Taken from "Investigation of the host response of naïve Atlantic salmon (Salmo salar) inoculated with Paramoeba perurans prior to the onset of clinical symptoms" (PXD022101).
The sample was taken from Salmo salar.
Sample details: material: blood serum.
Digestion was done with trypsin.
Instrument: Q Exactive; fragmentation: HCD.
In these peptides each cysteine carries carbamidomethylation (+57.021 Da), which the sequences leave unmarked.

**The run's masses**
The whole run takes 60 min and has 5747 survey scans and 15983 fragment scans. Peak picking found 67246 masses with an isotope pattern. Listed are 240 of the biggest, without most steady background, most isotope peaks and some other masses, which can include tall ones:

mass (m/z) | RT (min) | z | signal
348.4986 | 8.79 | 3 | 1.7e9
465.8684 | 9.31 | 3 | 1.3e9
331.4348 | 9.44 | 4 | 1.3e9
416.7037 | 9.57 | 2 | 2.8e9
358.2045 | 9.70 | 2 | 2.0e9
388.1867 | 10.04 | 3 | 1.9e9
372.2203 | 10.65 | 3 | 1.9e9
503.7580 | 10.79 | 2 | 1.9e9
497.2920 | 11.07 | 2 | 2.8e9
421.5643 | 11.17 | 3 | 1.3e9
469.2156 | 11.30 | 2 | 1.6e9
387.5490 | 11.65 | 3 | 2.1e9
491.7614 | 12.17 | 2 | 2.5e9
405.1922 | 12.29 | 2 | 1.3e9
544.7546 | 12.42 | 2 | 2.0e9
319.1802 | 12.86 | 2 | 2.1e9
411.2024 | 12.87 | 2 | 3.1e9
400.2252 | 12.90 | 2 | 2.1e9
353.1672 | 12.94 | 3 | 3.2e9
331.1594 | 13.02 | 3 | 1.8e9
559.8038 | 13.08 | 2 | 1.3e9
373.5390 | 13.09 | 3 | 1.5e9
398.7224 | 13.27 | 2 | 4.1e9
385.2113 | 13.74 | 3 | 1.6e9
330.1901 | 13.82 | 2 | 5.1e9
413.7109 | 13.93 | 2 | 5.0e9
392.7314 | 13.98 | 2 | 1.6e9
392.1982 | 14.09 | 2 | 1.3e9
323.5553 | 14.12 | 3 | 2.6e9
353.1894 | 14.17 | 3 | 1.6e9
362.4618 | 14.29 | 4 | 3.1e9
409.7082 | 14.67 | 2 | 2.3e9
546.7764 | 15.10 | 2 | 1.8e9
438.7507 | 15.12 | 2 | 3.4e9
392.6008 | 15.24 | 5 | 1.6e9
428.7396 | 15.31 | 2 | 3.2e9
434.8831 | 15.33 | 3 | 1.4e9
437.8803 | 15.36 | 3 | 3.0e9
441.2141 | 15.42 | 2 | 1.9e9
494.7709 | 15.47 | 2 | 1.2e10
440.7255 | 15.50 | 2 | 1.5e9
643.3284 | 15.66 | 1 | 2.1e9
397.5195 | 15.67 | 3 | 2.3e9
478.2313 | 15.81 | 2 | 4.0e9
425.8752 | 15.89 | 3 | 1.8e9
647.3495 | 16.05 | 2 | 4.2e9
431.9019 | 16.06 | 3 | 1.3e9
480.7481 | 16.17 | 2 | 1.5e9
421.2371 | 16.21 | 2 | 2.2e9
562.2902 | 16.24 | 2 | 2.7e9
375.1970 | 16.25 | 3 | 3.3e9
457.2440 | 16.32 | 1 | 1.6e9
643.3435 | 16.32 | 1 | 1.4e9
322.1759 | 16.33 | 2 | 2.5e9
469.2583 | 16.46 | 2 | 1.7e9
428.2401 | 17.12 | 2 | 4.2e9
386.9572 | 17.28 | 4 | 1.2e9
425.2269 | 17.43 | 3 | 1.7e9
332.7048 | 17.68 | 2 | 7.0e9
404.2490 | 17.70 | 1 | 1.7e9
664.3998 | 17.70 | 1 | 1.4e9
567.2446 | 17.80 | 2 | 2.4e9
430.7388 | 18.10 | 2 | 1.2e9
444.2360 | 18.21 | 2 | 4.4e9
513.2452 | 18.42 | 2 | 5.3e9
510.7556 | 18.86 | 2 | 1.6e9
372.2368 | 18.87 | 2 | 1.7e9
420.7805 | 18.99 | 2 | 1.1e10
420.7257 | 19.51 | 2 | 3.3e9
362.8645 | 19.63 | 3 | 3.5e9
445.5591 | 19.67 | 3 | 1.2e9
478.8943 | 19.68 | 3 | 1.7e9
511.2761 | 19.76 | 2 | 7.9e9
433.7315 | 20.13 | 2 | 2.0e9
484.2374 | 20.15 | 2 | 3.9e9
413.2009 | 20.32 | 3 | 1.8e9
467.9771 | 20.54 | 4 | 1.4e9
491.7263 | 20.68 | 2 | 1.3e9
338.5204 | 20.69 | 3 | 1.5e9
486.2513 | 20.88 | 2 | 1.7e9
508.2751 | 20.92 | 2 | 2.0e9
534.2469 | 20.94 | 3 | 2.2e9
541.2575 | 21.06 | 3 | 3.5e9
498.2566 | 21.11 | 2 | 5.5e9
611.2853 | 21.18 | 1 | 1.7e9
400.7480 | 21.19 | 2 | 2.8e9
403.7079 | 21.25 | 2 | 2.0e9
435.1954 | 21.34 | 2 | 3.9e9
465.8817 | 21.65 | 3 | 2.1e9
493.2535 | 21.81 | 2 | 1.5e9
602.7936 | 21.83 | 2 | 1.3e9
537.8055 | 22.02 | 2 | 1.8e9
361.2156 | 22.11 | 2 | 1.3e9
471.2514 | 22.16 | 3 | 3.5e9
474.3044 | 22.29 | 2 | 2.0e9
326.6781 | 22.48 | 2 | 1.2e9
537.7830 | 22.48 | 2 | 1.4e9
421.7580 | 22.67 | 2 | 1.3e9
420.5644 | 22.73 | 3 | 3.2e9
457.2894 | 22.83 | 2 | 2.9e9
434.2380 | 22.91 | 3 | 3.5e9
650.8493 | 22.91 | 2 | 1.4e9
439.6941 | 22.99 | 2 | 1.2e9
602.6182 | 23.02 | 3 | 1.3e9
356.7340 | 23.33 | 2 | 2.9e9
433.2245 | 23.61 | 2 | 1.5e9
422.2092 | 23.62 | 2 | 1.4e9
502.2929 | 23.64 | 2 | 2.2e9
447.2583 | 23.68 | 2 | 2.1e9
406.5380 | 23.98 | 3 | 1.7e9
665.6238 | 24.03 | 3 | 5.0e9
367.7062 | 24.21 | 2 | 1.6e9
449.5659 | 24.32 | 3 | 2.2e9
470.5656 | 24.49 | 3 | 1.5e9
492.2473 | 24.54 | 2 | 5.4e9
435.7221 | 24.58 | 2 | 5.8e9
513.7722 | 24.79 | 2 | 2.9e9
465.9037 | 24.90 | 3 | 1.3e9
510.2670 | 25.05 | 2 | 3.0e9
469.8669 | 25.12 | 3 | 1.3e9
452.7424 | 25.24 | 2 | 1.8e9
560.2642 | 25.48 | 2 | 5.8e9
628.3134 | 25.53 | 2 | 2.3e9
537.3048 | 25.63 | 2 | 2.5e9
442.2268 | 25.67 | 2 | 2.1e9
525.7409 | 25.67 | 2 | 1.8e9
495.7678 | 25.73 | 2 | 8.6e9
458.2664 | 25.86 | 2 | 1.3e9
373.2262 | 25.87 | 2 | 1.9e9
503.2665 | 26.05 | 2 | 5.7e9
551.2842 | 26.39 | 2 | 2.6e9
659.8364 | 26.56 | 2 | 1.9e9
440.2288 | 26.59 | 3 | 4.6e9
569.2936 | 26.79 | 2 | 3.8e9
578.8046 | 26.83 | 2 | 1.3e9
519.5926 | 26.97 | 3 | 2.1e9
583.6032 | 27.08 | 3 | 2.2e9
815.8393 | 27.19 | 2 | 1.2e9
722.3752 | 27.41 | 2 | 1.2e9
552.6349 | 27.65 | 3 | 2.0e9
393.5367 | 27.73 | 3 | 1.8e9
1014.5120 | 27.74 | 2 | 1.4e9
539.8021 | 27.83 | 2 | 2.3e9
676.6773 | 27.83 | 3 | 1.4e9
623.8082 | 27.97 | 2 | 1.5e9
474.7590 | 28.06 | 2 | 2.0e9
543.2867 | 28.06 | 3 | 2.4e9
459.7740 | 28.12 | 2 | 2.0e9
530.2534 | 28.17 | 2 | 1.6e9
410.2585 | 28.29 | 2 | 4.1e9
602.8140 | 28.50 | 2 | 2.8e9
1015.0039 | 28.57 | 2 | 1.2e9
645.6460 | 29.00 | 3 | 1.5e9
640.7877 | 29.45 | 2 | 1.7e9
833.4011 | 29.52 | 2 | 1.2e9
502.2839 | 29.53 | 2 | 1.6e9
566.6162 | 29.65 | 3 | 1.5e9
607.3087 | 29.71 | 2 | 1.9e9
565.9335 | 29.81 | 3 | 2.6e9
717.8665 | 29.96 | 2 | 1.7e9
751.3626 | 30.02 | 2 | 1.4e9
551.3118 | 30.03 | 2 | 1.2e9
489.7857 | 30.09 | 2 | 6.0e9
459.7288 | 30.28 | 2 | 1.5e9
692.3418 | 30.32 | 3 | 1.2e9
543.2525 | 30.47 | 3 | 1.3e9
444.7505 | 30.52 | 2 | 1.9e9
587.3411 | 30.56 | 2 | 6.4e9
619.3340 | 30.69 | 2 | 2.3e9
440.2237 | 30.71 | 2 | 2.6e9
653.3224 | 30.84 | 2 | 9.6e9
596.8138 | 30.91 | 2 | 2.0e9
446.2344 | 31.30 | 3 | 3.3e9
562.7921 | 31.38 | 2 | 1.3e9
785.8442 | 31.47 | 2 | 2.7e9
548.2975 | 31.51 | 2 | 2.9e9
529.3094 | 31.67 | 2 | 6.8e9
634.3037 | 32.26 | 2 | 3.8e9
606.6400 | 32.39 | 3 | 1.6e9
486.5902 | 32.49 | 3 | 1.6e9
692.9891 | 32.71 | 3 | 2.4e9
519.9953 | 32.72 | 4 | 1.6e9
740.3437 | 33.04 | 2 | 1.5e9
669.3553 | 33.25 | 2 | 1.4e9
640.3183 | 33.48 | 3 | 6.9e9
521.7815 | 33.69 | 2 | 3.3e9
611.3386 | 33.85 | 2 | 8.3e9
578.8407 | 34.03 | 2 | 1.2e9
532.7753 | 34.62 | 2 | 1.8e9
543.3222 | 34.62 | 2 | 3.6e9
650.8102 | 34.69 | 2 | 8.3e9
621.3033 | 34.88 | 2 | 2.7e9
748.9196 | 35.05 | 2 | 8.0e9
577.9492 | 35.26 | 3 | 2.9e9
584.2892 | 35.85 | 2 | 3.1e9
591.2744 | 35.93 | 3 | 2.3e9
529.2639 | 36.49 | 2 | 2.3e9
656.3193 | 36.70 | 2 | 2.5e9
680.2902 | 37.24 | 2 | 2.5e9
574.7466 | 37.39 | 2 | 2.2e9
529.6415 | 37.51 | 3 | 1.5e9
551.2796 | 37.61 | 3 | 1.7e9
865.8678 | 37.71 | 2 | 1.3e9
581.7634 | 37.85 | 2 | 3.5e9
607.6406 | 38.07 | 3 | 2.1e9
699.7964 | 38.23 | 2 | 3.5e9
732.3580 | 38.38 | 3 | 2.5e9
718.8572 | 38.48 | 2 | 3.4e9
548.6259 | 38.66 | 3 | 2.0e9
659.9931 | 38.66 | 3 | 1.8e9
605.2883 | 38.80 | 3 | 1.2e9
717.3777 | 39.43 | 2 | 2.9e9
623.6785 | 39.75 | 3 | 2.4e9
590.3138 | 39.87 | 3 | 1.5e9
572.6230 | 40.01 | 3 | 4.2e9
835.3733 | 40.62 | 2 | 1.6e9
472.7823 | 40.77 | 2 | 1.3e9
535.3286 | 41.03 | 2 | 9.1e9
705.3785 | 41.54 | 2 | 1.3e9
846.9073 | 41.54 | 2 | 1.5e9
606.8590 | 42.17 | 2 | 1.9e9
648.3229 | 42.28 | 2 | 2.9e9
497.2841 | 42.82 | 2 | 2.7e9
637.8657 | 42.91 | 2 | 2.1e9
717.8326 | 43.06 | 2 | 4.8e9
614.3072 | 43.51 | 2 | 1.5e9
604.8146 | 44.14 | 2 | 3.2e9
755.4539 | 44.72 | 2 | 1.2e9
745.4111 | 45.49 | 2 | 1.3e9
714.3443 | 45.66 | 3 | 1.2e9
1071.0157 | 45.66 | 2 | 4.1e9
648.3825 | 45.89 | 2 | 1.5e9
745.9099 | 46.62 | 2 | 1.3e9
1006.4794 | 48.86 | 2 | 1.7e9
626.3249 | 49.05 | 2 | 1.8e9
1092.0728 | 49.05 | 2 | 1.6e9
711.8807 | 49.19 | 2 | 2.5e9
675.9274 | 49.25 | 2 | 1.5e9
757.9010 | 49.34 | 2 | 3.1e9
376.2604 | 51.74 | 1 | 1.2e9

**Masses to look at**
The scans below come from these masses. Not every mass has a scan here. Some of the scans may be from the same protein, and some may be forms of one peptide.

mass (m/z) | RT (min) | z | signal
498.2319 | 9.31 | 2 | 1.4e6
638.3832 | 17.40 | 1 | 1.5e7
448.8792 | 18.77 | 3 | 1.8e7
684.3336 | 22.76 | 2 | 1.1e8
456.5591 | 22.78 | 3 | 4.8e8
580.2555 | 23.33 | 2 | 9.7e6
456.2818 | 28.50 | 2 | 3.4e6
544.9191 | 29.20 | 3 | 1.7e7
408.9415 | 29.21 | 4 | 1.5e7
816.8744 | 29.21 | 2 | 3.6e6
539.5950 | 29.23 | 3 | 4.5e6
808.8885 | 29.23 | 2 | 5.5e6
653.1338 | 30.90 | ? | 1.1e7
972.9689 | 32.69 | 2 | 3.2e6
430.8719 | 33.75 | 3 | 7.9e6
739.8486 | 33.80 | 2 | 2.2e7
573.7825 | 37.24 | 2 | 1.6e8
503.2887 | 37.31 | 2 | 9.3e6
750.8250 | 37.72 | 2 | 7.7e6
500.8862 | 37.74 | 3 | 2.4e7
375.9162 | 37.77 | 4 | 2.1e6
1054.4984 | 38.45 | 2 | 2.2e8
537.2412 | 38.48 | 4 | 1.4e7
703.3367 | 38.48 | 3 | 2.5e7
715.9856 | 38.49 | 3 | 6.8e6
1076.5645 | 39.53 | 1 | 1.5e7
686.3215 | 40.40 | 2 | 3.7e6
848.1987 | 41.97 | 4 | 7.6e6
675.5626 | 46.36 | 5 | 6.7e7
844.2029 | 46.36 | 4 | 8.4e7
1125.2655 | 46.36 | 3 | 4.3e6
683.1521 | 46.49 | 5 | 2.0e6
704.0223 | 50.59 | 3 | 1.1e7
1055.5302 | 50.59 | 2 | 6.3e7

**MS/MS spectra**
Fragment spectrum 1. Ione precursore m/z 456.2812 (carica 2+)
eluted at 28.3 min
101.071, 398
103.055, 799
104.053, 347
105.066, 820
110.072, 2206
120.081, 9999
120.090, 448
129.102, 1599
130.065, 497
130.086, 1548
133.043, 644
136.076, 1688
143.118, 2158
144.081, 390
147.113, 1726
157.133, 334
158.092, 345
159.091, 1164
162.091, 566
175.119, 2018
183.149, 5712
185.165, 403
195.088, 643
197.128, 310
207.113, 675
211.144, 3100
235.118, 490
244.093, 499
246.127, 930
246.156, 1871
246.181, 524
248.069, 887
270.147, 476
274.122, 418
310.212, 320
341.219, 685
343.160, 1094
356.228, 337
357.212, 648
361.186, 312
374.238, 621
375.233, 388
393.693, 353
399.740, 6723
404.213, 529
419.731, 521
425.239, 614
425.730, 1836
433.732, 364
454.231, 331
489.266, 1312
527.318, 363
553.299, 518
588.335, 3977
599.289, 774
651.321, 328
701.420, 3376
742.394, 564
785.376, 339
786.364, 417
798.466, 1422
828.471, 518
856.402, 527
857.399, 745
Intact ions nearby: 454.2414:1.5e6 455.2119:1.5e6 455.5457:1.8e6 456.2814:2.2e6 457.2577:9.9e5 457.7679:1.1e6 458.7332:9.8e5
Peptide call: IPLVDQVK
Confidence: 99%
Peak identities: {"Imm-Q": 101.071, "y1-18": 129.102, "y1-17": 130.086, "y1": 147.113, "a2": 183.149, "b2": 211.144, "y2": 246.181, "internal PLV": 310.212, "internal VDQ": 343.160, "y3-18": 356.228, "y3-17": 357.212, "y3": 374.238, "y7(2+)": 399.740, "internal PLVD": 425.239, "y4": 489.266, "internal PLVDQ": 553.299, "y5": 588.335, "y6": 701.420, "y7": 798.466}

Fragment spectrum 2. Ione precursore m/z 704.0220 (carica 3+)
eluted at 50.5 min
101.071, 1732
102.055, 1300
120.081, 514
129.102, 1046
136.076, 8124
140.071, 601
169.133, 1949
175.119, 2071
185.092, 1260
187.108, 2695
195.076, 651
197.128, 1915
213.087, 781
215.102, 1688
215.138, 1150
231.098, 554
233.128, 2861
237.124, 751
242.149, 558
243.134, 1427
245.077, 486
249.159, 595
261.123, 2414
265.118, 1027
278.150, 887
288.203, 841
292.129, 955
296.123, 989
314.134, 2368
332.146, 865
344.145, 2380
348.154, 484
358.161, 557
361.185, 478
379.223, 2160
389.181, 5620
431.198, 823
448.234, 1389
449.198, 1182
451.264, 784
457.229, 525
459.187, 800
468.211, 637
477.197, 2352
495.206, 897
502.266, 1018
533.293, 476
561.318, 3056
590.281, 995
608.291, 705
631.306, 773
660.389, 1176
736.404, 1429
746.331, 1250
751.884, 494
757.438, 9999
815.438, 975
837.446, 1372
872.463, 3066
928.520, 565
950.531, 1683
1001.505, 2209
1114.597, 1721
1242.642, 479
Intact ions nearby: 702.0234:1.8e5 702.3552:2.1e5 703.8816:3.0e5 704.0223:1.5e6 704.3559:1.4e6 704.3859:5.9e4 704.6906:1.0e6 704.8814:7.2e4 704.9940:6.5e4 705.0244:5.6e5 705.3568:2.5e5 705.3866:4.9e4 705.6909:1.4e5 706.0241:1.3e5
Peptide call: ETTYIPYQLEDPVLCLR
Confidence: 99%
Peak identities: {"Imm-Q": 101.071, "a1": 102.055, "Imm-Y": 136.076, "internal PV-28": 169.133, "y1": 175.119, "internal PV": 197.128, "b2-18": 213.087, "internal LE-28": 215.138, "b2": 231.098, "internal PY-28": 233.128, "internal TY-28": 237.124, "internal QL": 242.149, "internal LE": 243.134, "internal ED": 245.077, "internal PY": 261.123, "internal TY": 265.118, "y2": 288.203, "internal YQ": 292.129, "b3-18": 314.134, "b3": 332.146, "internal LED": 358.161, "y6(2+)": 379.223, "internal PYQ": 389.181, "y3": 448.234, "b4-18": 477.197, "b4": 495.206, "internal IPYQ": 502.266, "y4": 561.318, "b5-18": 590.281, "b5": 608.291, "internal PYQLE": 631.306, "y5": 660.389, "internal PYQLED": 746.331, "y12(2+)": 751.884, "y6": 757.438, "y7": 872.463, "y8": 1001.505, "y9": 1114.597, "y10": 1242.642}

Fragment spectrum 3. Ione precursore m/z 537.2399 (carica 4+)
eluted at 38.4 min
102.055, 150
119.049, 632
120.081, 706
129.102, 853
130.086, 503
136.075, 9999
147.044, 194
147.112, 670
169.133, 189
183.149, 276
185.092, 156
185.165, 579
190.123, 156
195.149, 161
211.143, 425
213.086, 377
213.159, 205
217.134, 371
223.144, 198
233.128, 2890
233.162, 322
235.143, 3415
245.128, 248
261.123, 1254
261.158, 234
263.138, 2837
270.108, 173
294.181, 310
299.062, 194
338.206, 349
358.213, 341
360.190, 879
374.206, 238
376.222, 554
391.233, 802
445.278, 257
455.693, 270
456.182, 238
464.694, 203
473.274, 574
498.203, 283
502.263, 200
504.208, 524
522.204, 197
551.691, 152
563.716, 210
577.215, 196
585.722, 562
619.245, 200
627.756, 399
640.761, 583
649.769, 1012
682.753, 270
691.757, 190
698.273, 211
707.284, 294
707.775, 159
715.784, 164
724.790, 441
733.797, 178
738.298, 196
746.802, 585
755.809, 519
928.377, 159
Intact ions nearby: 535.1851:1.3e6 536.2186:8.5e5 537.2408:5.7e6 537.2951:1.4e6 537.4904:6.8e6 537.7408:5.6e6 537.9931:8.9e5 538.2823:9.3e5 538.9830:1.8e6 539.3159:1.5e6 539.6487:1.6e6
Peptide call: YVIPYPDGPTDQQNEPFK plus a calcium ion in place of two protons (+37.947 Da), site not determined
Confidence: 90%
Peak identities: {"Imm-F": 120.081, "y1-18": 129.102, "y1-17": 130.086, "Imm-Y": 136.075, "y1": 147.112, "internal IP-28": 183.149, "internal PD-28": 185.092, "internal VI-28": 185.165, "internal IP": 211.143, "internal PD": 213.086, "internal VI": 213.159, "internal PY-28": 233.128, "a2": 235.143, "b2-18": 245.128, "internal PY": 261.123, "b2": 263.138, "internal PDG": 270.108, "y2": 294.181, "b3-18": 358.213, "y3-17": 374.206, "b3": 376.222, "y3": 391.233, "a4": 445.278, "y7-18(2+)": 455.693, "y7-17(2+)": 456.182, "y7(2+)": 464.694, "b4": 473.274, "y8(2+)": 522.204, "y11-18(2+)": 640.761, "y11(2+)": 649.769, "y12-18(2+)": 698.273, "y12(2+)": 707.284, "y13-18(2+)": 746.802, "y13(2+)": 755.809, "y7": 928.377}

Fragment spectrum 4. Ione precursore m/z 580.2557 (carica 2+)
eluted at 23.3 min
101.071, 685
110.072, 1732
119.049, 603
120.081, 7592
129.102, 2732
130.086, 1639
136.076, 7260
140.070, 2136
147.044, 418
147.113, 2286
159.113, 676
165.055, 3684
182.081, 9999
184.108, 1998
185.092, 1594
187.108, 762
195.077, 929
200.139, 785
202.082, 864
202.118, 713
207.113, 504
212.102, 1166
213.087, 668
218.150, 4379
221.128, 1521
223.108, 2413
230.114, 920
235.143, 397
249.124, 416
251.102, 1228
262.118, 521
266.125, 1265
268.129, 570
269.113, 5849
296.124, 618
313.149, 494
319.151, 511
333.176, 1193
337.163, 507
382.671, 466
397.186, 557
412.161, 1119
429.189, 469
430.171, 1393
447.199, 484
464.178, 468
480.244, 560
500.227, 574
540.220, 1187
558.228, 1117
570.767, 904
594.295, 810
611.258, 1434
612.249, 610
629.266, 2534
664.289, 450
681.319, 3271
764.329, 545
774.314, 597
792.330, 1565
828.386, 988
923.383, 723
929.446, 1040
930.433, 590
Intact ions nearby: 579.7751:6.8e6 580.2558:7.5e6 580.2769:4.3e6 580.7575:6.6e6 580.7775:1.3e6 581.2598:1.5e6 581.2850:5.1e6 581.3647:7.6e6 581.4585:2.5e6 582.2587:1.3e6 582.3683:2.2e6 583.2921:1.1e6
Peptide call: EYHQAYVSY
Confidence: 99%
Peak identities: {"Imm-Q": 101.071, "Imm-H": 110.072, "Imm-Y": 136.076, "y1": 182.081, "y2-18": 251.102, "y2": 269.113, "internal HQA": 337.163, "b3-18": 412.161, "internal YHQ": 429.189, "b3": 430.171, "internal YHQA": 500.227, "b4-18": 540.220, "b4": 558.228, "b5-18": 611.258, "b5": 629.266, "b6-18": 774.314, "b6": 792.330}

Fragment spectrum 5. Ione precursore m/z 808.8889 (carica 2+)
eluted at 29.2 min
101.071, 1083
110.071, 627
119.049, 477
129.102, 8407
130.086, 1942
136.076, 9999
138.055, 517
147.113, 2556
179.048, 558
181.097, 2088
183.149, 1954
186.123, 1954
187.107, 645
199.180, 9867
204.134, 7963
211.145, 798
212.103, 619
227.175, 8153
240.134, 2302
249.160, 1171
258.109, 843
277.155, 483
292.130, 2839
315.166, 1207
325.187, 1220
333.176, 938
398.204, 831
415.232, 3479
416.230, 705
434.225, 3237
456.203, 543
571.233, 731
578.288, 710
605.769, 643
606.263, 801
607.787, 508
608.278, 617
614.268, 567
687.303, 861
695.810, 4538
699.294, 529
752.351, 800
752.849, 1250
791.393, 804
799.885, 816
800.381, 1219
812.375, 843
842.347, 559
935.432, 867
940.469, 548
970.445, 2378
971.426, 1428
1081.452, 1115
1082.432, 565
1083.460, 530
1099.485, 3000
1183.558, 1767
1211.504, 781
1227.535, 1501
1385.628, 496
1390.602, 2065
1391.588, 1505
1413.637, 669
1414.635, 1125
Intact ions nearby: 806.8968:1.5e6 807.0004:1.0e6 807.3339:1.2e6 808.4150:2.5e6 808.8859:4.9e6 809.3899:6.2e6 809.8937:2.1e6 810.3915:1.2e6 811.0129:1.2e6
Peptide call: LLYQESALQDTEGK + a sodium ion in place of a proton (+21.982 Da) (site open)
Confidence: 90%
Peak identities: {"Imm-Q": 101.071, "y1-18": 129.102, "y1-17": 130.086, "Imm-Y": 136.076, "y1": 147.113, "y2-18": 186.123, "y2-17": 187.107, "a2": 199.180, "y2": 204.134, "b2": 227.175, "internal LY-28": 249.160, "internal QE": 258.109, "internal LY": 277.155, "internal YQ": 292.130, "y3-18": 315.166, "y3": 333.176, "y4": 434.225, "y5": 571.233, "y11-17(2+)": 605.769, "y12(2+)": 695.810, "y6": 699.294, "y13(2+)": 752.351, "y13(2+) isotope": 752.849, "p-18(2+)": 799.885, "p-17(2+)": 800.381, "y7": 812.375, "y9": 970.445, "y10": 1099.485, "b10": 1183.558, "y11": 1227.535, "y12": 1390.602, "b12": 1413.637, "b12 isotope": 1414.635}

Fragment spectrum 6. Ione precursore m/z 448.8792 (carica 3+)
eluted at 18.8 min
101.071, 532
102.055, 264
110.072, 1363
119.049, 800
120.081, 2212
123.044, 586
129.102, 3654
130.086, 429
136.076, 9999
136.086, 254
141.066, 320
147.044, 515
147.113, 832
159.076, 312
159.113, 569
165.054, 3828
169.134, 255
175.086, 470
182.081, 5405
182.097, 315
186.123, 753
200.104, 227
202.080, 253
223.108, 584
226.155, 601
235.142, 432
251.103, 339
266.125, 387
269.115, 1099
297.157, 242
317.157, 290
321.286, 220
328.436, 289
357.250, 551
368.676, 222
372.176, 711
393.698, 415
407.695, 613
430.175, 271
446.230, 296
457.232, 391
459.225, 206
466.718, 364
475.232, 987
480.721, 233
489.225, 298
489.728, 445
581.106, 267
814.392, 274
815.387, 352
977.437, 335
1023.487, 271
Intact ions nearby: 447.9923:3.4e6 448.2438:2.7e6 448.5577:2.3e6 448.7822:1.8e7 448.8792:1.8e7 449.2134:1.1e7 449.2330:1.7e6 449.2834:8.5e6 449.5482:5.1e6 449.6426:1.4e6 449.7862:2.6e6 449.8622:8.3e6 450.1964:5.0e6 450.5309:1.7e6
Compared with scan 4, the neutral mass is about 185.12 Da heavier. The peaks in common include scan 4's y1 and y2. Moved by the same mass: that scan's b6 to 977.437 (b8 here).
Peptide call: GKEYHQAYVSY
Confidence: 99%
Peak identities: {"Imm-Q": 101.071, "Imm-E": 102.055, "Imm-H": 110.072, "Imm-Y": 136.076, "y1": 182.081, "b2": 186.123, "internal QA": 200.104, "y2-18": 251.103, "internal HQ": 266.125, "y2": 269.115, "b3-18": 297.157, "b6(2+)": 372.176, "b7(2+)": 407.695, "b8(2+)": 489.225, "b8": 977.437}

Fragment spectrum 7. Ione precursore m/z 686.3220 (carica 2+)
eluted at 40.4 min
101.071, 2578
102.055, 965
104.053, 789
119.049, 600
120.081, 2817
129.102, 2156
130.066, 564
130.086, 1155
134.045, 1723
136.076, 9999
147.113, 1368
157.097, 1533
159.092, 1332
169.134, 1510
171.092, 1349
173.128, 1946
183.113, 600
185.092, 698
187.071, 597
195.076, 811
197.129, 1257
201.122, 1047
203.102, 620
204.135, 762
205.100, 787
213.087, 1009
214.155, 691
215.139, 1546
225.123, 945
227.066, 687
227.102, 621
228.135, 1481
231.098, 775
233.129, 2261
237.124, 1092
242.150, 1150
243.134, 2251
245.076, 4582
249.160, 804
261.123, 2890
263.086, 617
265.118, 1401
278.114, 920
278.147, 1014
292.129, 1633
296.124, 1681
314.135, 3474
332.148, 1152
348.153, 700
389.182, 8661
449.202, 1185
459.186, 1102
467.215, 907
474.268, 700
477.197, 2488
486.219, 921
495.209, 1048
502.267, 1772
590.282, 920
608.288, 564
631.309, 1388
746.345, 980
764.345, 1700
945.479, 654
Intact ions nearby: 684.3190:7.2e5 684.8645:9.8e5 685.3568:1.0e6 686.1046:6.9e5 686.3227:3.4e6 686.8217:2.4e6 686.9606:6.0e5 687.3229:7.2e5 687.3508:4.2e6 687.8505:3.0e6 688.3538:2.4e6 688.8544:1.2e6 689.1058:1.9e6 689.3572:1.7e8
Relative to scan 2, the neutral mass is about 738.41 Da lighter. The peaks in common include that scan's b2, b3, b4 and b5. Moved by the same mass: that scan's y7 to 134.045 (y1 here), y8 to 263.086 (y2 here).
Peptide call: ETTYIPYQLED
Confidence: 99%
Peak identities: {"Imm-Q": 101.071, "a1": 102.055, "y1": 134.045, "Imm-Y": 136.076, "a2": 203.102, "b2-18": 213.087, "b2": 231.098, "y2-18": 245.076, "y2": 263.086, "b3-18": 314.135, "b3": 332.148, "internal PYQ": 389.182, "a4": 467.215, "b4-18": 477.197, "y4-18": 486.219, "b4": 495.209, "internal IPYQ": 502.267, "b5-18": 590.282, "b5": 608.288, "internal PYQLE": 631.309, "y6-18": 746.345, "y6": 764.345}

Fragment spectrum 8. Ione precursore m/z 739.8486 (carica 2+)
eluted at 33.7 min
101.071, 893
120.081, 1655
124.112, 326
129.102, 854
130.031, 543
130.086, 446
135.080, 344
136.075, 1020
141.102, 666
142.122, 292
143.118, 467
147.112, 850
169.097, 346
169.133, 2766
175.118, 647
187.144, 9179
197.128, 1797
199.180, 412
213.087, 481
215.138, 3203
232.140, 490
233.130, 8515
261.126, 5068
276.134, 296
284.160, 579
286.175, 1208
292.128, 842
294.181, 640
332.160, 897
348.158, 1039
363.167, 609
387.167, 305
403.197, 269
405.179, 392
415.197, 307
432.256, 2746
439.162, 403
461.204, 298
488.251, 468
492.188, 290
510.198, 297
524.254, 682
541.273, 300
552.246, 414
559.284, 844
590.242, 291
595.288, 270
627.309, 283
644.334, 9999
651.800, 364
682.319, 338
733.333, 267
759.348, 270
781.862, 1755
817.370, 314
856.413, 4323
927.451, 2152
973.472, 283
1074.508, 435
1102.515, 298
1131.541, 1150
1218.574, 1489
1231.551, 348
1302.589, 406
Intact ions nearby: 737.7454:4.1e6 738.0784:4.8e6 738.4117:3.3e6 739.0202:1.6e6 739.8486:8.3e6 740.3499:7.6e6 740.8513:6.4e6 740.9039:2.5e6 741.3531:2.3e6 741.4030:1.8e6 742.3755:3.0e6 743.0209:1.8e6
Peptide call: M[+15.9949]LSGFAPDPDSLGR
Confidence: 99%
Peak identities: {"Imm-F": 120.081, "internal AP-28": 141.102, "internal AP": 169.097, "y1": 175.118, "b2-64": 197.128, "internal PD": 213.087, "y2": 232.140, "a2": 233.130, "b2": 261.126, "internal GFA": 276.134, "b3-64": 284.160, "internal SGF": 292.128, "b3": 348.158, "internal SGFA": 363.167, "b4-18": 387.167, "b4": 405.179, "y4": 432.256, "b5-64": 488.251, "a5": 524.254, "b5": 552.246, "b6-64": 559.284, "y6-17": 627.309, "y6": 644.334, "y8": 856.413, "y9": 927.451, "y11": 1131.541, "y12": 1218.574}

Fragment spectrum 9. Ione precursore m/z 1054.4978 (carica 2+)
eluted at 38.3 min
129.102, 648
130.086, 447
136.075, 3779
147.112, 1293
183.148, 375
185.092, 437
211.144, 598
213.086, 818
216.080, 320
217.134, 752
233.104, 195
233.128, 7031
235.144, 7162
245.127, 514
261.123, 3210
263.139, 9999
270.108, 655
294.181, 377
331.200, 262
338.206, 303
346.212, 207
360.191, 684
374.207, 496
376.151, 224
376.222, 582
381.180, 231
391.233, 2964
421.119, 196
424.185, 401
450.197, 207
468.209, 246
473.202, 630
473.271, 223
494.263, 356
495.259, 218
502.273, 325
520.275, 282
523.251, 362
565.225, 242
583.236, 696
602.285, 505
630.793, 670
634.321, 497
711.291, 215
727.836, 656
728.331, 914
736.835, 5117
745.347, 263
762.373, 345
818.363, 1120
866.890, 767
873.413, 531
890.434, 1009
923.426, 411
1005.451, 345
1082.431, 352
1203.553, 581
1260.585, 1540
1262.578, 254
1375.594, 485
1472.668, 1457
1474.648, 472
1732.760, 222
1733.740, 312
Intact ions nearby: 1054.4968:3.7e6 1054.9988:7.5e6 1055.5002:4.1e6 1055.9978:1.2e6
Relative to scan 3, this peptide measures about 37.95 Da lighter. The peaks in common include scan 3's b2, b3, b4, y1, y2 and y3. Moved by the same mass, divided by the ion's charge: scan 3's y7 to 890.434, y11(2+) to 630.793, y13(2+) to 736.835.
Peptide call: YVIPYPDGPTDQQNEPFK
Confidence: 99%
Peak identities: {"y1-18": 129.102, "y1-17": 130.086, "Imm-Y": 136.075, "y1": 147.112, "internal IP-28": 183.148, "internal PD-28": 185.092, "internal IP": 211.144, "internal PD": 213.086, "internal PY-28": 233.128, "a2": 235.144, "b2-18": 245.127, "internal PY": 261.123, "b2": 263.139, "internal PDG": 270.108, "y2": 294.181, "y3-17": 374.207, "internal YPD": 376.151, "b3": 376.222, "y3": 391.233, "internal PDGPT": 468.209, "internal PYPD": 473.202, "b4": 473.271, "y4-18": 502.273, "y4": 520.275, "internal PDGPTD": 583.236, "y10(2+)": 602.285, "y11(2+)": 630.793, "y5": 634.321, "y13-18(2+)": 727.836, "y13-17(2+)": 728.331, "y13(2+)": 736.835, "y6-17": 745.347, "y6": 762.373, "y14(2+)": 818.363, "y15(2+)": 866.890, "y7-17": 873.413, "y7": 890.434, "y16(2+)": 923.426, "y8": 1005.451, "y10": 1203.553, "y11": 1260.585, "y12": 1375.594, "y13": 1472.668, "y15": 1732.760}

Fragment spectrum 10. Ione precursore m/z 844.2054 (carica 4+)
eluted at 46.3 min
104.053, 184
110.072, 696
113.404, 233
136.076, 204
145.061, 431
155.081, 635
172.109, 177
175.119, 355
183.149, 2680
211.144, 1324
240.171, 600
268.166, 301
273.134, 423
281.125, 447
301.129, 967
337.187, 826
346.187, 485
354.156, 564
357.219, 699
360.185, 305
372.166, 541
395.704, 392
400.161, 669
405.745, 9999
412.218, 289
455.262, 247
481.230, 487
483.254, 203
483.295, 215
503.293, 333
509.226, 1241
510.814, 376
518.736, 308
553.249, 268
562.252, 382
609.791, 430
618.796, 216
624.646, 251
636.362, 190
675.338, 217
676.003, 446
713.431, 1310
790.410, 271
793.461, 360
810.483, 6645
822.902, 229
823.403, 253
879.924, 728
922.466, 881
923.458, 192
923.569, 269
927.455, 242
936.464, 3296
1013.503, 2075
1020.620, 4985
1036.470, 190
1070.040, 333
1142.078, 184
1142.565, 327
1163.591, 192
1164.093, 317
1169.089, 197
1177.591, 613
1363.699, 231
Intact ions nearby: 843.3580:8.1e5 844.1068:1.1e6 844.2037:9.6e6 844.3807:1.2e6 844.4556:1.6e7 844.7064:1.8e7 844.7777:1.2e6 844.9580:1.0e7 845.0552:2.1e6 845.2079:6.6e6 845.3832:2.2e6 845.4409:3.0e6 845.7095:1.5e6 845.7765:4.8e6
Peptide call: HYAHPIAMDSLLTGHGGLPGISGAPLPPIQTVR
Confidence: 90%
Peak identities: {"Imm-M": 104.053, "Imm-H": 110.072, "Imm-Y": 136.076, "internal SG": 145.061, "internal PG": 155.081, "y1": 175.119, "internal PI-28": 183.149, "internal PI": 211.144, "internal GLP": 268.166, "a2": 273.134, "b2": 301.129, "b3-18": 354.156, "y6(2+)": 357.219, "b6(2+)": 360.185, "b3": 372.166, "b7(2+)": 395.704, "y7(2+)": 405.745, "internal PGISG": 412.218, "a4": 481.230, "internal PGISGA": 483.254, "y4": 503.293, "b4": 509.226, "y9(2+)": 510.814, "b9(2+)": 518.736, "b10-18(2+)": 553.249, "b10(2+)": 562.252, "b11-18(2+)": 609.791, "b11(2+)": 618.796, "b18(3+)": 624.646, "b12(2+)": 675.338, "b20(3+)": 676.003, "y6": 713.431, "y7-17": 793.461, "y7": 810.483, "b15(2+)": 822.902, "b15(2+) isotope": 823.403, "b17(2+)": 879.924, "y8": 923.569, "b18-18(2+)": 927.455, "b18(2+)": 936.464, "b20(2+)": 1013.503, "y9": 1020.620, "b9": 1036.470, "b21(2+)": 1070.040, "b23(2+)": 1142.078, "b24(2+)": 1177.591}

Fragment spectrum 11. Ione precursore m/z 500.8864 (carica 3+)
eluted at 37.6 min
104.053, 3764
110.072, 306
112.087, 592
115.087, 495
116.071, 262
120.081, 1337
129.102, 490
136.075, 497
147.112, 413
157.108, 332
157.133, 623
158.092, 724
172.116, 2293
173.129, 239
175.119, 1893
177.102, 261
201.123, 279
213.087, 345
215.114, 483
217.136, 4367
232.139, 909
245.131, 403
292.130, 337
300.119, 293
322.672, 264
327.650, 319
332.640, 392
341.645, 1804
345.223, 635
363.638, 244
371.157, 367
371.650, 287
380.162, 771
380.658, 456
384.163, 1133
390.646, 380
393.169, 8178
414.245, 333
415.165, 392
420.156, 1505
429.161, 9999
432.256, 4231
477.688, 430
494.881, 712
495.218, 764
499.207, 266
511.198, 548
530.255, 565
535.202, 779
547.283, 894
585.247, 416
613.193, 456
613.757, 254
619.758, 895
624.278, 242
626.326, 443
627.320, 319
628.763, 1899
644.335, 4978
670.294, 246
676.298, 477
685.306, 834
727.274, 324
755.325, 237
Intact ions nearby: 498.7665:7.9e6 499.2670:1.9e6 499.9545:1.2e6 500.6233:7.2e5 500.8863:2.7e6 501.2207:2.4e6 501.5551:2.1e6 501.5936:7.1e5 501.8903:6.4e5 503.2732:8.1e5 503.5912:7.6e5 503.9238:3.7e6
Compared with scan 8, the neutral mass is about 21.95 Da heavier. Shared peaks include scan 8's y1, y2, y4 and y6.
Peptide call: MLSGFAPDPDSLGR plus a calcium ion in place of two protons (+37.947 Da), site not determined
Confidence: 90%
Peak identities: {"Imm-M": 104.053, "Imm-R-17": 112.087, "Imm-F": 120.081, "y1-18": 157.108, "y1-17": 158.092, "internal LS-28": 173.129, "y1": 175.119, "internal LS": 201.123, "internal PD": 213.087, "y2-17": 215.114, "a2": 217.136, "y2": 232.139, "b2": 245.131, "internal SGF": 292.130, "internal PDS": 300.119, "y6(2+)": 322.672, "y3": 345.223, "y7-17(2+)": 390.646, "y4-18": 414.245, "y4": 432.256, "p-18(3+)": 494.881, "p-18(3+) isotope": 495.218, "y5-17": 530.255, "y5": 547.283, "y11(2+)": 585.247, "y12-18(2+)": 619.758, "y6-18": 626.326, "y12(2+)": 628.763, "y6": 644.335, "y13-18(2+)": 676.298, "y13(2+)": 685.306}

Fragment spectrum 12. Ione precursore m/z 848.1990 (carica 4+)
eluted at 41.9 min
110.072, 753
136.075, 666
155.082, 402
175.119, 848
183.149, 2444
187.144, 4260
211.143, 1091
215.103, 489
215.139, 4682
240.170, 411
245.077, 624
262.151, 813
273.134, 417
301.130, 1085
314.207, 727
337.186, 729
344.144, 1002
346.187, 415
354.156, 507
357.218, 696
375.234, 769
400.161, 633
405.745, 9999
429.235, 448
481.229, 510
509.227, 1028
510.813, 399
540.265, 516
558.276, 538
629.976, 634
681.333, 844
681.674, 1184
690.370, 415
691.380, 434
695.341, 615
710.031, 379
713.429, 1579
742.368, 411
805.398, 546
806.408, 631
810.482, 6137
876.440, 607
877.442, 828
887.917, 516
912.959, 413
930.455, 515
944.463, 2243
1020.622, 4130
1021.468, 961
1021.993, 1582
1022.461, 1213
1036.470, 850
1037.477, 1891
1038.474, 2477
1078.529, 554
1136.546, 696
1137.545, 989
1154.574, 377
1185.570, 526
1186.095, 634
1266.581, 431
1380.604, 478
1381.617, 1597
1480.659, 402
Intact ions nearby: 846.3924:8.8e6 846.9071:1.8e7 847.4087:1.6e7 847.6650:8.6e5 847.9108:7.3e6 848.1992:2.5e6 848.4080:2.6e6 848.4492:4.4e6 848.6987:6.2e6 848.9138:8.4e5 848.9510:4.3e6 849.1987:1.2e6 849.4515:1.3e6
Relative to scan 10, the neutral mass is about 15.97 Da heavier. Recurring here: scan 10's b4, y1, y6, y6(2+), y7, y7(2+), y9 and y9(2+). Shifted by that mass, divided by the ion's charge: that scan's b17(2+) to 887.917, b18(2+) to 944.463, b18(3+) to 629.976, b20(3+) to 681.333.
Peptide call: HYAHPIAM[+15.9949]DSLLTGHGGLPGISGAPLPPIQTVR
Confidence: 90%
Peak identities: {"Imm-H": 110.072, "Imm-Y": 136.075, "internal PG": 155.082, "y1": 175.119, "internal PI-28": 183.149, "internal PI": 211.143, "a2": 273.134, "b2": 301.130, "b3-18": 354.156, "y6(2+)": 357.218, "y3": 375.234, "y7(2+)": 405.745, "a4": 481.229, "b4": 509.227, "y9(2+)": 510.813, "b18(3+)": 629.976, "b20(3+)": 681.333, "b20(3+) isotope": 681.674, "y6": 713.429, "y7": 810.482, "b17(2+)": 887.917, "b18(2+)": 944.463, "y9": 1020.622}
Probable co-eluting peptide: TLVDEVCADESVLSR, 2+, precursor 846.91. Ions: b2 215.139, y2 262.151, b3 314.207, b4 429.235, b5 558.276, y7 805.398, y8 876.440, y9 1036.470

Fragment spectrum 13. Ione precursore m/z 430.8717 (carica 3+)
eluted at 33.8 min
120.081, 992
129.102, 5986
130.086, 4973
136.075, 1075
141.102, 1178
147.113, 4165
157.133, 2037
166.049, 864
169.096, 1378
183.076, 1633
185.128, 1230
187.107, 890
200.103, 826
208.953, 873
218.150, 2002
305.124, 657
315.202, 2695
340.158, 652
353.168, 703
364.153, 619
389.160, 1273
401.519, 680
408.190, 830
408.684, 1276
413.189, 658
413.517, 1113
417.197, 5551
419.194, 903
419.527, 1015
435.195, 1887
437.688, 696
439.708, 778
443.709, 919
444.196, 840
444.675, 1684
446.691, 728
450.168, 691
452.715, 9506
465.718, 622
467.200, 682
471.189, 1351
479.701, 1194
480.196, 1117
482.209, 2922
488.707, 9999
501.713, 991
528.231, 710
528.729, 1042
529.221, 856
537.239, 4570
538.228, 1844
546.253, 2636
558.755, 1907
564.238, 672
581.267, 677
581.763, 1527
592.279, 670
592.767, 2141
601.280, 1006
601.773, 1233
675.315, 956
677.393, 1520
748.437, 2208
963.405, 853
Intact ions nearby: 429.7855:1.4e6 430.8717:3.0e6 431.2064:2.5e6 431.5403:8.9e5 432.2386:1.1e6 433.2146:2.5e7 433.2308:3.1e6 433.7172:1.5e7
Peptide call: AQSFIYIDPAK with a calcium ion in place of two protons (+37.947 Da) (unlocalised)
Confidence: 90%
Peak identities: {"Imm-F": 120.081, "y1-18": 129.102, "y1-17": 130.086, "Imm-Y": 136.075, "y1": 147.113, "b2-17": 183.076, "b2": 200.103, "y2": 218.150, "y3": 315.202, "y6-17(2+)": 364.153, "y4-18": 450.168, "y9(2+)": 546.253, "y5-17": 564.238, "y5": 581.267, "y10-18(2+)": 601.280, "y10-17(2+)": 601.773}

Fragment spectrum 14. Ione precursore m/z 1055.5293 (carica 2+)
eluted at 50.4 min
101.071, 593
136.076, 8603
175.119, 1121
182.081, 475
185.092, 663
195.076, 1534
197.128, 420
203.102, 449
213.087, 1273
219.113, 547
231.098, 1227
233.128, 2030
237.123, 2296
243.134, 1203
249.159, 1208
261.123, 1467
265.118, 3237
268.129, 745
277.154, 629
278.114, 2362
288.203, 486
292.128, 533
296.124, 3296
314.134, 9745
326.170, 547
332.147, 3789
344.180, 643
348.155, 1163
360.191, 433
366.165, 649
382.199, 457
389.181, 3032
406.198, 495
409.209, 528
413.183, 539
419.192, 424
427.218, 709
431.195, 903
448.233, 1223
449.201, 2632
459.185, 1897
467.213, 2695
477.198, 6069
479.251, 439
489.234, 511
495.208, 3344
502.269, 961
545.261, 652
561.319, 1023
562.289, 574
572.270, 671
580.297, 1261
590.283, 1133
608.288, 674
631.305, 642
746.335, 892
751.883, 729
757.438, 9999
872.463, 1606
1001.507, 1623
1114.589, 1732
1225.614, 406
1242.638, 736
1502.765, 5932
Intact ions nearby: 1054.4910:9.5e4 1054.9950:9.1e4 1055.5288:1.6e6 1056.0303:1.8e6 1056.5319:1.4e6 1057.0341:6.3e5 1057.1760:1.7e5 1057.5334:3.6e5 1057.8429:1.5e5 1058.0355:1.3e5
Same neutral mass as scan 2, in a different charge state and at about the same time. Recurring here: scan 2's y3, y4, y6, y7, y8, y9, y10 and y12(2+).
Peptide call: ETTYIPYQLEDPVLCLR
Confidence: 99%
Peak identities: {"Imm-Q": 101.071, "Imm-Y": 136.076, "y1": 175.119, "internal PV": 197.128, "a2": 203.102, "b2-18": 213.087, "b2": 231.098, "internal PY-28": 233.128, "internal TY-28": 237.123, "internal LE": 243.134, "internal YI-28": 249.159, "internal PY": 261.123, "internal TY": 265.118, "internal YI": 277.154, "y2": 288.203, "internal YQ": 292.128, "b3-18": 314.134, "b3": 332.147, "internal TTY-18": 348.155, "internal TTY": 366.165, "internal PYQ": 389.181, "y3": 448.233, "a4": 467.213, "b4-18": 477.198, "internal TTYI": 479.251, "b4": 495.208, "internal IPYQ": 502.269, "y4": 561.319, "a5": 580.297, "b5-18": 590.283, "b5": 608.288, "internal PYQLE": 631.305, "internal PYQLED": 746.335, "y12(2+)": 751.883, "y6": 757.438, "y7": 872.463, "y8": 1001.507, "y9": 1114.589, "y10-17": 1225.614, "y10": 1242.638, "y12": 1502.765}

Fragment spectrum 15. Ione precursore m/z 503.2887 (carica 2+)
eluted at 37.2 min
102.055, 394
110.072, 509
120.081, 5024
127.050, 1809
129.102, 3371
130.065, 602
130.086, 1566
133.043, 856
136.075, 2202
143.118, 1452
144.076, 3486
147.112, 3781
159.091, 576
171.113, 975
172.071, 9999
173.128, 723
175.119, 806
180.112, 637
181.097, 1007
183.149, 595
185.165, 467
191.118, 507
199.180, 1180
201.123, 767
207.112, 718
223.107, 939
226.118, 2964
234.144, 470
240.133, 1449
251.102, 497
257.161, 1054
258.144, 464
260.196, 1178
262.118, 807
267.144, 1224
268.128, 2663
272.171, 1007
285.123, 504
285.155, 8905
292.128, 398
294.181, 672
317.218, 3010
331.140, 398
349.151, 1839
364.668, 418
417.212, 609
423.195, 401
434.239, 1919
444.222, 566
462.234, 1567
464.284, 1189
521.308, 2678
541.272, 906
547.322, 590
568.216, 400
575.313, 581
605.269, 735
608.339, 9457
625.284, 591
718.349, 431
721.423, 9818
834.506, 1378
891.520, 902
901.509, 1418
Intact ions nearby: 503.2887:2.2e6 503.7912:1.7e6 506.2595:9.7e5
Peptide call: NGLISGFGLK
Confidence: 99%
Peak identities: {"Imm-F": 120.081, "y1-18": 129.102, "y1-17": 130.086, "internal GL-28": 143.118, "a2": 144.076, "y1": 147.112, "internal GL": 171.113, "b2": 172.071, "internal IS-28": 173.128, "internal IS": 201.123, "internal ISG-18": 240.133, "a3": 257.161, "internal ISG": 258.144, "y2": 260.196, "internal GFG": 262.118, "b3-18": 267.144, "b3-17": 268.128, "b3": 285.155, "internal SGF": 292.128, "y3": 317.218, "internal SGFG": 349.151, "y4": 464.284, "y5": 521.308, "y6": 608.339, "y7": 721.423, "y8": 834.506, "y9": 891.520}

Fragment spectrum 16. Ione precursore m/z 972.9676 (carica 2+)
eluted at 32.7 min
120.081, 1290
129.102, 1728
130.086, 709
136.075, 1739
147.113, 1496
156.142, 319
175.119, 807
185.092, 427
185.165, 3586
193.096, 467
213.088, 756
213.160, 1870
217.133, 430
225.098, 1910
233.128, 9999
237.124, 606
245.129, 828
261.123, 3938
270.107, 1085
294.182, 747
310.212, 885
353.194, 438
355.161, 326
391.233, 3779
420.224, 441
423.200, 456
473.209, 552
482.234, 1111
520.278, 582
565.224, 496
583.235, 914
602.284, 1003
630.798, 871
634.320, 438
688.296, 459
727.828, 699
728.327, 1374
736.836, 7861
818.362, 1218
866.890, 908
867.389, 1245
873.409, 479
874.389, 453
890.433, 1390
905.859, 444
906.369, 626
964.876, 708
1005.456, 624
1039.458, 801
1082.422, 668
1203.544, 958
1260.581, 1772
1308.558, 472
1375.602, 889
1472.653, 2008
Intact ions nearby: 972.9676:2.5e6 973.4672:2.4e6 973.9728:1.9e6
Compared with scan 9, the neutral mass is about 163.06 Da lighter. The peaks in common include scan 9's y10(2+), y11, y11(2+), y12, y13, y13(2+), y14(2+) and y15(2+). Shifted by that mass: that scan's b3 to 213.160 (b2 here), b4 to 310.212 (b3 here).
Peptide call: VIPYPDGPTDQQNEPFK
Confidence: 99%
Peak identities: {"Imm-F": 120.081, "y1-18": 129.102, "y1-17": 130.086, "Imm-Y": 136.075, "y1": 147.113, "internal PD-28": 185.092, "a2": 185.165, "internal PD": 213.088, "b2": 213.160, "internal PF-28": 217.133, "internal PY-28": 233.128, "internal PF": 245.129, "internal PY": 261.123, "internal PDG": 270.107, "y2": 294.182, "b3": 310.212, "y3": 391.233, "y4": 520.278, "internal PDGPTD": 583.235, "y10(2+)": 602.284, "y11(2+)": 630.798, "y5": 634.320, "y13-18(2+)": 727.828, "y13-17(2+)": 728.327, "y13(2+)": 736.836, "y14(2+)": 818.362, "y15(2+)": 866.890, "y15(2+) isotope": 867.389, "y7-17": 873.409, "y7": 890.433, "y8": 1005.456, "y10": 1203.544, "y11": 1260.581, "y12": 1375.602, "y13": 1472.653}

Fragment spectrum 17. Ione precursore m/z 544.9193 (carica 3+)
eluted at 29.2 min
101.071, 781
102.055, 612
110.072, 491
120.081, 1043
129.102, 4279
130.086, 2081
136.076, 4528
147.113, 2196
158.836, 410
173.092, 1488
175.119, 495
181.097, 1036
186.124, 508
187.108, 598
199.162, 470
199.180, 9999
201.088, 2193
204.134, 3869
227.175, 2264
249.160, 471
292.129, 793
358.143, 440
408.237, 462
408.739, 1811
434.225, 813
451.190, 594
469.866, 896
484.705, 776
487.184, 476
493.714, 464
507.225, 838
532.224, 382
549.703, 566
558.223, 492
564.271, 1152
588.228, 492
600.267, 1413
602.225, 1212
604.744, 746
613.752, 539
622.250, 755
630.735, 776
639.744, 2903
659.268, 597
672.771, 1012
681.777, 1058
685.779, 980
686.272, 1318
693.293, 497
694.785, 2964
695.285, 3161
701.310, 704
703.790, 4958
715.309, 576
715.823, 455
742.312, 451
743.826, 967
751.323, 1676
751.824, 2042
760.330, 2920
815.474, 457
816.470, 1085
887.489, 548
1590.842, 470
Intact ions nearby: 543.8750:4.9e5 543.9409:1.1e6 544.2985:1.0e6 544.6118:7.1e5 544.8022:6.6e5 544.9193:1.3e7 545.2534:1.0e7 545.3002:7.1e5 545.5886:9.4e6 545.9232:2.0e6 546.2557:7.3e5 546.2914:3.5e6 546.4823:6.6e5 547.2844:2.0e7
Against scan 5, this peptide measures about 15.97 Da heavier. The peaks in common include that scan's b2, y1, y2 and y4. Shifted by that mass, divided by the ion's charge: that scan's y12(2+) to 703.790, y13(2+) to 760.330.
Peptide call: LLYQESALQDTEGK with a calcium ion in place of two protons (+37.947 Da); the site is not settled
Confidence: 90%
Peak identities: {"Imm-Q": 101.071, "Imm-E": 102.055, "y1-18": 129.102, "y1-17": 130.086, "Imm-Y": 136.076, "y1": 147.113, "y2-18": 186.124, "y2-17": 187.108, "a2": 199.180, "y2": 204.134, "b2": 227.175, "internal YQ": 292.129, "y4": 434.225, "y9-18(2+)": 484.705, "y9(2+)": 493.714, "y13(3+)": 507.225, "y10(2+)": 558.223, "y11-17(2+)": 613.752, "y11(2+)": 622.250, "y12-18(2+)": 694.785, "y12-17(2+)": 695.285, "y12(2+)": 703.790, "y13-18(2+)": 751.323, "y13-17(2+)": 751.824, "y13(2+)": 760.330}

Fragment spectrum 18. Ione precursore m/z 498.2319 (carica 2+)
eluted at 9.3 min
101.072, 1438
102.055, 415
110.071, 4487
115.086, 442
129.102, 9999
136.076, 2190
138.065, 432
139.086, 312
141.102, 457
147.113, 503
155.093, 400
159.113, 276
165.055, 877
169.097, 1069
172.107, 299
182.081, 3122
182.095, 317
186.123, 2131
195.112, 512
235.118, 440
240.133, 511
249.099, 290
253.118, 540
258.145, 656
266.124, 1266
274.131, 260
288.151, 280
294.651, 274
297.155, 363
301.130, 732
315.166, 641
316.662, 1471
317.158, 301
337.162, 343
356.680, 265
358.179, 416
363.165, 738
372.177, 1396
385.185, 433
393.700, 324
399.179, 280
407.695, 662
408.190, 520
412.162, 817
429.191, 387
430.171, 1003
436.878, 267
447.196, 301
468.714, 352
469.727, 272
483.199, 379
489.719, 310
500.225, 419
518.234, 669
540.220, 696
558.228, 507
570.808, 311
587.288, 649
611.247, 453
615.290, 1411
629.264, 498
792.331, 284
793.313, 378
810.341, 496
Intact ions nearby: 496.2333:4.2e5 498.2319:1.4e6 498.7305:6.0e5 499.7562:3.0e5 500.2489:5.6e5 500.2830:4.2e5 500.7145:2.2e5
Relative to scan 6, this peptide measures about 349.17 Da lighter. Recurring here: that scan's b2, b6(2+), b7(2+) and y1.
Peptide call: GKEYHQAY
Confidence: 99%
Peak identities: {"Imm-Q": 101.072, "Imm-E": 102.055, "Imm-H": 110.071, "Imm-Y": 136.076, "b2-17": 169.097, "y1": 182.081, "b2": 186.123, "y2": 253.118, "b3-18": 297.155, "b3": 315.166, "internal HQA": 337.162, "y3-18": 363.165, "b6(2+)": 372.177, "b7-17(2+)": 399.179, "b7(2+)": 407.695, "internal EYH-18": 412.162, "internal EYH": 430.171, "p-17(2+)": 489.719, "y4-18": 500.225, "y4": 518.234, "internal EYHQ": 558.228, "b5": 615.290, "y6-18": 792.331, "y6-17": 793.313, "y6": 810.341}

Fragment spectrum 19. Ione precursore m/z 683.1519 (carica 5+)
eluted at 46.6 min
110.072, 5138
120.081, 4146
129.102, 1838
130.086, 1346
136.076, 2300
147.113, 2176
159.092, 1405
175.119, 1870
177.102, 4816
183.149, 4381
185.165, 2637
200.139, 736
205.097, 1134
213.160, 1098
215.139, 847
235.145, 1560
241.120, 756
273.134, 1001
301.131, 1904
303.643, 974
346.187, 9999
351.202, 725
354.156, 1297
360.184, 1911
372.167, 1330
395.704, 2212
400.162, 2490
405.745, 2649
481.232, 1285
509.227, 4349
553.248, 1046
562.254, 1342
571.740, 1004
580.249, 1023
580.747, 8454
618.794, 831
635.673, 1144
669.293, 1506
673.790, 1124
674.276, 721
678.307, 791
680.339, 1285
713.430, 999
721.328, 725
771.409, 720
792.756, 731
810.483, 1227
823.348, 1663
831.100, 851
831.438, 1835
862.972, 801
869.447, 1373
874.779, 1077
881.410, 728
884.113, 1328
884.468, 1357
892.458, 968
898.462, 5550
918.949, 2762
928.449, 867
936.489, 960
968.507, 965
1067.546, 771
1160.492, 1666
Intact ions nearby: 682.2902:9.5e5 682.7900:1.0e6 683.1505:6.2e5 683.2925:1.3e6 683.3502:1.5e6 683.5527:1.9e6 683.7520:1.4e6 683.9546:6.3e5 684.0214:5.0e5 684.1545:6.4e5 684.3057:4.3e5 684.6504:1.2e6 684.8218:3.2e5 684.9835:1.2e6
Peptide call: unidentified

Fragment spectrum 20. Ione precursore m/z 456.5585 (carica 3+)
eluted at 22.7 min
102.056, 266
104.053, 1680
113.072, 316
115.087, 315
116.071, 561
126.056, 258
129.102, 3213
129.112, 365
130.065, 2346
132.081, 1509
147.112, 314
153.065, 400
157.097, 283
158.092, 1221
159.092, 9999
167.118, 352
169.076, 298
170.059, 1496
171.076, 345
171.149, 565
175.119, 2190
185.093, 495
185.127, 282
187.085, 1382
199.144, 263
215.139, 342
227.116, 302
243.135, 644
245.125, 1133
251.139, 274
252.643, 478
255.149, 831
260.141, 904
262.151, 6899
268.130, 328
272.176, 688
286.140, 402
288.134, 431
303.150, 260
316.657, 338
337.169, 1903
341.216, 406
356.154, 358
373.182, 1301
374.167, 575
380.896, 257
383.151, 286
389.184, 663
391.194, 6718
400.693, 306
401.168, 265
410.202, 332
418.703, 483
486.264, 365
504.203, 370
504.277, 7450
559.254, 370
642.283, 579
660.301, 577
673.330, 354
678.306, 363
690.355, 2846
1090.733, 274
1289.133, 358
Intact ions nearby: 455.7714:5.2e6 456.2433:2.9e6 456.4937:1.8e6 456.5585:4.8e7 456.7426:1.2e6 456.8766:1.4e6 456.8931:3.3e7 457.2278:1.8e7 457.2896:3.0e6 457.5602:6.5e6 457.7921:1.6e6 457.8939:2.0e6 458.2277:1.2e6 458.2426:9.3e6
Peptide call: MKESTTWLESR
Confidence: 98%
Peak identities: {"Imm-E": 102.056, "Imm-M": 104.053, "Imm-R": 129.112, "y1-17": 158.092, "Imm-W": 159.092, "y1": 175.119, "internal LE-28": 215.139, "internal LE": 243.135, "y2-17": 245.125, "y4(2+)": 252.643, "b2": 260.141, "y2": 262.151, "internal TW": 288.134, "y5-17(2+)": 337.169, "y3-18": 373.182, "y3-17": 374.167, "b3": 389.184, "y3": 391.194, "y4-18": 486.264, "y4": 504.277, "b5-18": 559.254, "b6-18": 660.301, "y5-17": 673.330, "b6": 678.306, "y5": 690.355}

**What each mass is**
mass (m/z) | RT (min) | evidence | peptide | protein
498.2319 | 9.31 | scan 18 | GKEYHQAY | Alpha-2-macroglobulin isoform X2 (A0ABM3FAW6)
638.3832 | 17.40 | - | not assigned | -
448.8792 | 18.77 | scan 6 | GKEYHQAYVSY | Alpha-2-macroglobulin isoform X2 (A0ABM3FAW6)
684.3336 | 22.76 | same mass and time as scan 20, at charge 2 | MKESTTWLESR | Alpha-2-macroglobulin isoform X2 (A0ABM3FAW6)
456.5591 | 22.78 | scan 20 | MKESTTWLESR | Alpha-2-macroglobulin isoform X2 (A0ABM3FAW6)
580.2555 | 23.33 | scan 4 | EYHQAYVSY | Alpha-2-macroglobulin isoform X2 (A0ABM3FAW6)
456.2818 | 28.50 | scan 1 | IPLVDQVK | trypsin (A0ABM3EUG9)
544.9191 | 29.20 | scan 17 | LLYQESALQDTEGK, carrying a calcium ion in place of two protons (+37.947 Da) at an undetermined site | Alpha-2-macroglobulin isoform X2 (A0ABM3FAW6)
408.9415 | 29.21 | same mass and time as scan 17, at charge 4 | LLYQESALQDTEGK with a calcium ion in place of two protons (+37.947 Da); the site is not settled | Alpha-2-macroglobulin isoform X2 (A0ABM3FAW6)
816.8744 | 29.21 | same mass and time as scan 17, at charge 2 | LLYQESALQDTEGK with a calcium ion in place of two protons (+37.947 Da) (unlocalised) | Alpha-2-macroglobulin isoform X2 (A0ABM3FAW6)
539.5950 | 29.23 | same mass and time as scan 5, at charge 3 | LLYQESALQDTEGK with a sodium ion in place of a proton (+21.982 Da) (unlocalised) | Alpha-2-macroglobulin isoform X2 (A0ABM3FAW6)
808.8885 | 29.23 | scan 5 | LLYQESALQDTEGK plus a sodium ion in place of a proton (+21.982 Da), site not determined | Alpha-2-macroglobulin isoform X2 (A0ABM3FAW6)
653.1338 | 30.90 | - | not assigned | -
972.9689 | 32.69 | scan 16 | VIPYPDGPTDQQNEPFK | Alpha-2-macroglobulin isoform X2 (A0ABM3FAW6)
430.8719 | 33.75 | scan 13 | AQSFIYIDPAK with a calcium ion in place of two protons (+37.947 Da) (unlocalised) | Alpha-2-macroglobulin isoform X2 (A0ABM3FAW6)
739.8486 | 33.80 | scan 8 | M[+15.9949]LSGFAPDPDSLGR | Alpha-2-macroglobulin isoform X2 (A0ABM3FAW6)
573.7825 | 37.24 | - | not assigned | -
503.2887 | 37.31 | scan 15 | NGLISGFGLK | trypsin (A0ABM3EUG9)
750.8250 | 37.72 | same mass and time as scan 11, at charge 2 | MLSGFAPDPDSLGR + a calcium ion in place of two protons (+37.947 Da) (site open) | Alpha-2-macroglobulin isoform X2 (A0ABM3FAW6)
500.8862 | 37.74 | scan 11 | MLSGFAPDPDSLGR with a calcium ion in place of two protons (+37.947 Da); the site is not settled | Alpha-2-macroglobulin isoform X2 (A0ABM3FAW6)
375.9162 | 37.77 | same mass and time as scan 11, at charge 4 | MLSGFAPDPDSLGR and a calcium ion in place of two protons (+37.947 Da), position not fixed by the fragments | Alpha-2-macroglobulin isoform X2 (A0ABM3FAW6)
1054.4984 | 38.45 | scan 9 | YVIPYPDGPTDQQNEPFK | Alpha-2-macroglobulin isoform X2 (A0ABM3FAW6)
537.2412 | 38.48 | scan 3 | YVIPYPDGPTDQQNEPFK and a calcium ion in place of two protons (+37.947 Da), position not fixed by the fragments | Alpha-2-macroglobulin isoform X2 (A0ABM3FAW6)
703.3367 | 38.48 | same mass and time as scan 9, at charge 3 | YVIPYPDGPTDQQNEPFK | Alpha-2-macroglobulin isoform X2 (A0ABM3FAW6)
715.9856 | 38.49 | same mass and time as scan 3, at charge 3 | YVIPYPDGPTDQQNEPFK, carrying a calcium ion in place of two protons (+37.947 Da) at an undetermined site | Alpha-2-macroglobulin isoform X2 (A0ABM3FAW6)
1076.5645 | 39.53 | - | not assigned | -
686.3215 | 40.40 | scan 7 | ETTYIPYQLED | Alpha-2-macroglobulin isoform X2 (A0ABM3FAW6)
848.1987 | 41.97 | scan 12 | HYAHPIAM[+15.9949]DSLLTGHGGLPGISGAPLPPIQTVR | Alpha-2-macroglobulin isoform X2 (A0ABM3FAW6)
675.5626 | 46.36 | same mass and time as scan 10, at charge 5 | HYAHPIAMDSLLTGHGGLPGISGAPLPPIQTVR | Alpha-2-macroglobulin isoform X2 (A0ABM3FAW6)
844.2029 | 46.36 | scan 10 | HYAHPIAMDSLLTGHGGLPGISGAPLPPIQTVR | Alpha-2-macroglobulin isoform X2 (A0ABM3FAW6)
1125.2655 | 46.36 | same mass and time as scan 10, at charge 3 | HYAHPIAMDSLLTGHGGLPGISGAPLPPIQTVR | Alpha-2-macroglobulin isoform X2 (A0ABM3FAW6)
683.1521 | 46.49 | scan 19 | not assigned | -
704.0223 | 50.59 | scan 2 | ETTYIPYQLEDPVLCLR | Alpha-2-macroglobulin isoform X2 (A0ABM3FAW6)
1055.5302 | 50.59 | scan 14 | ETTYIPYQLEDPVLCLR | Alpha-2-macroglobulin isoform X2 (A0ABM3FAW6)

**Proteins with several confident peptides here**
- Scans 1 and 15: 2 peptides of trypsin (LOC106605721, A0ABM3EUG9). These scans cover residues 231-240 and 518-525 of its 614 residues.
- Scans 2, 3, 4, 5, 6, 7, 8, 9, 10, 11, 12, 13, 14, 16, 17, 18 and 20: 12 peptides of Alpha-2-macroglobulin isoform X2 (LOC106612536, A0ABM3FAW6). These scans cover residues 642-658, 664-681, 706-716, 718-750, 1065-1086, 1293-1306 and 1379-1392 of its 1463 residues.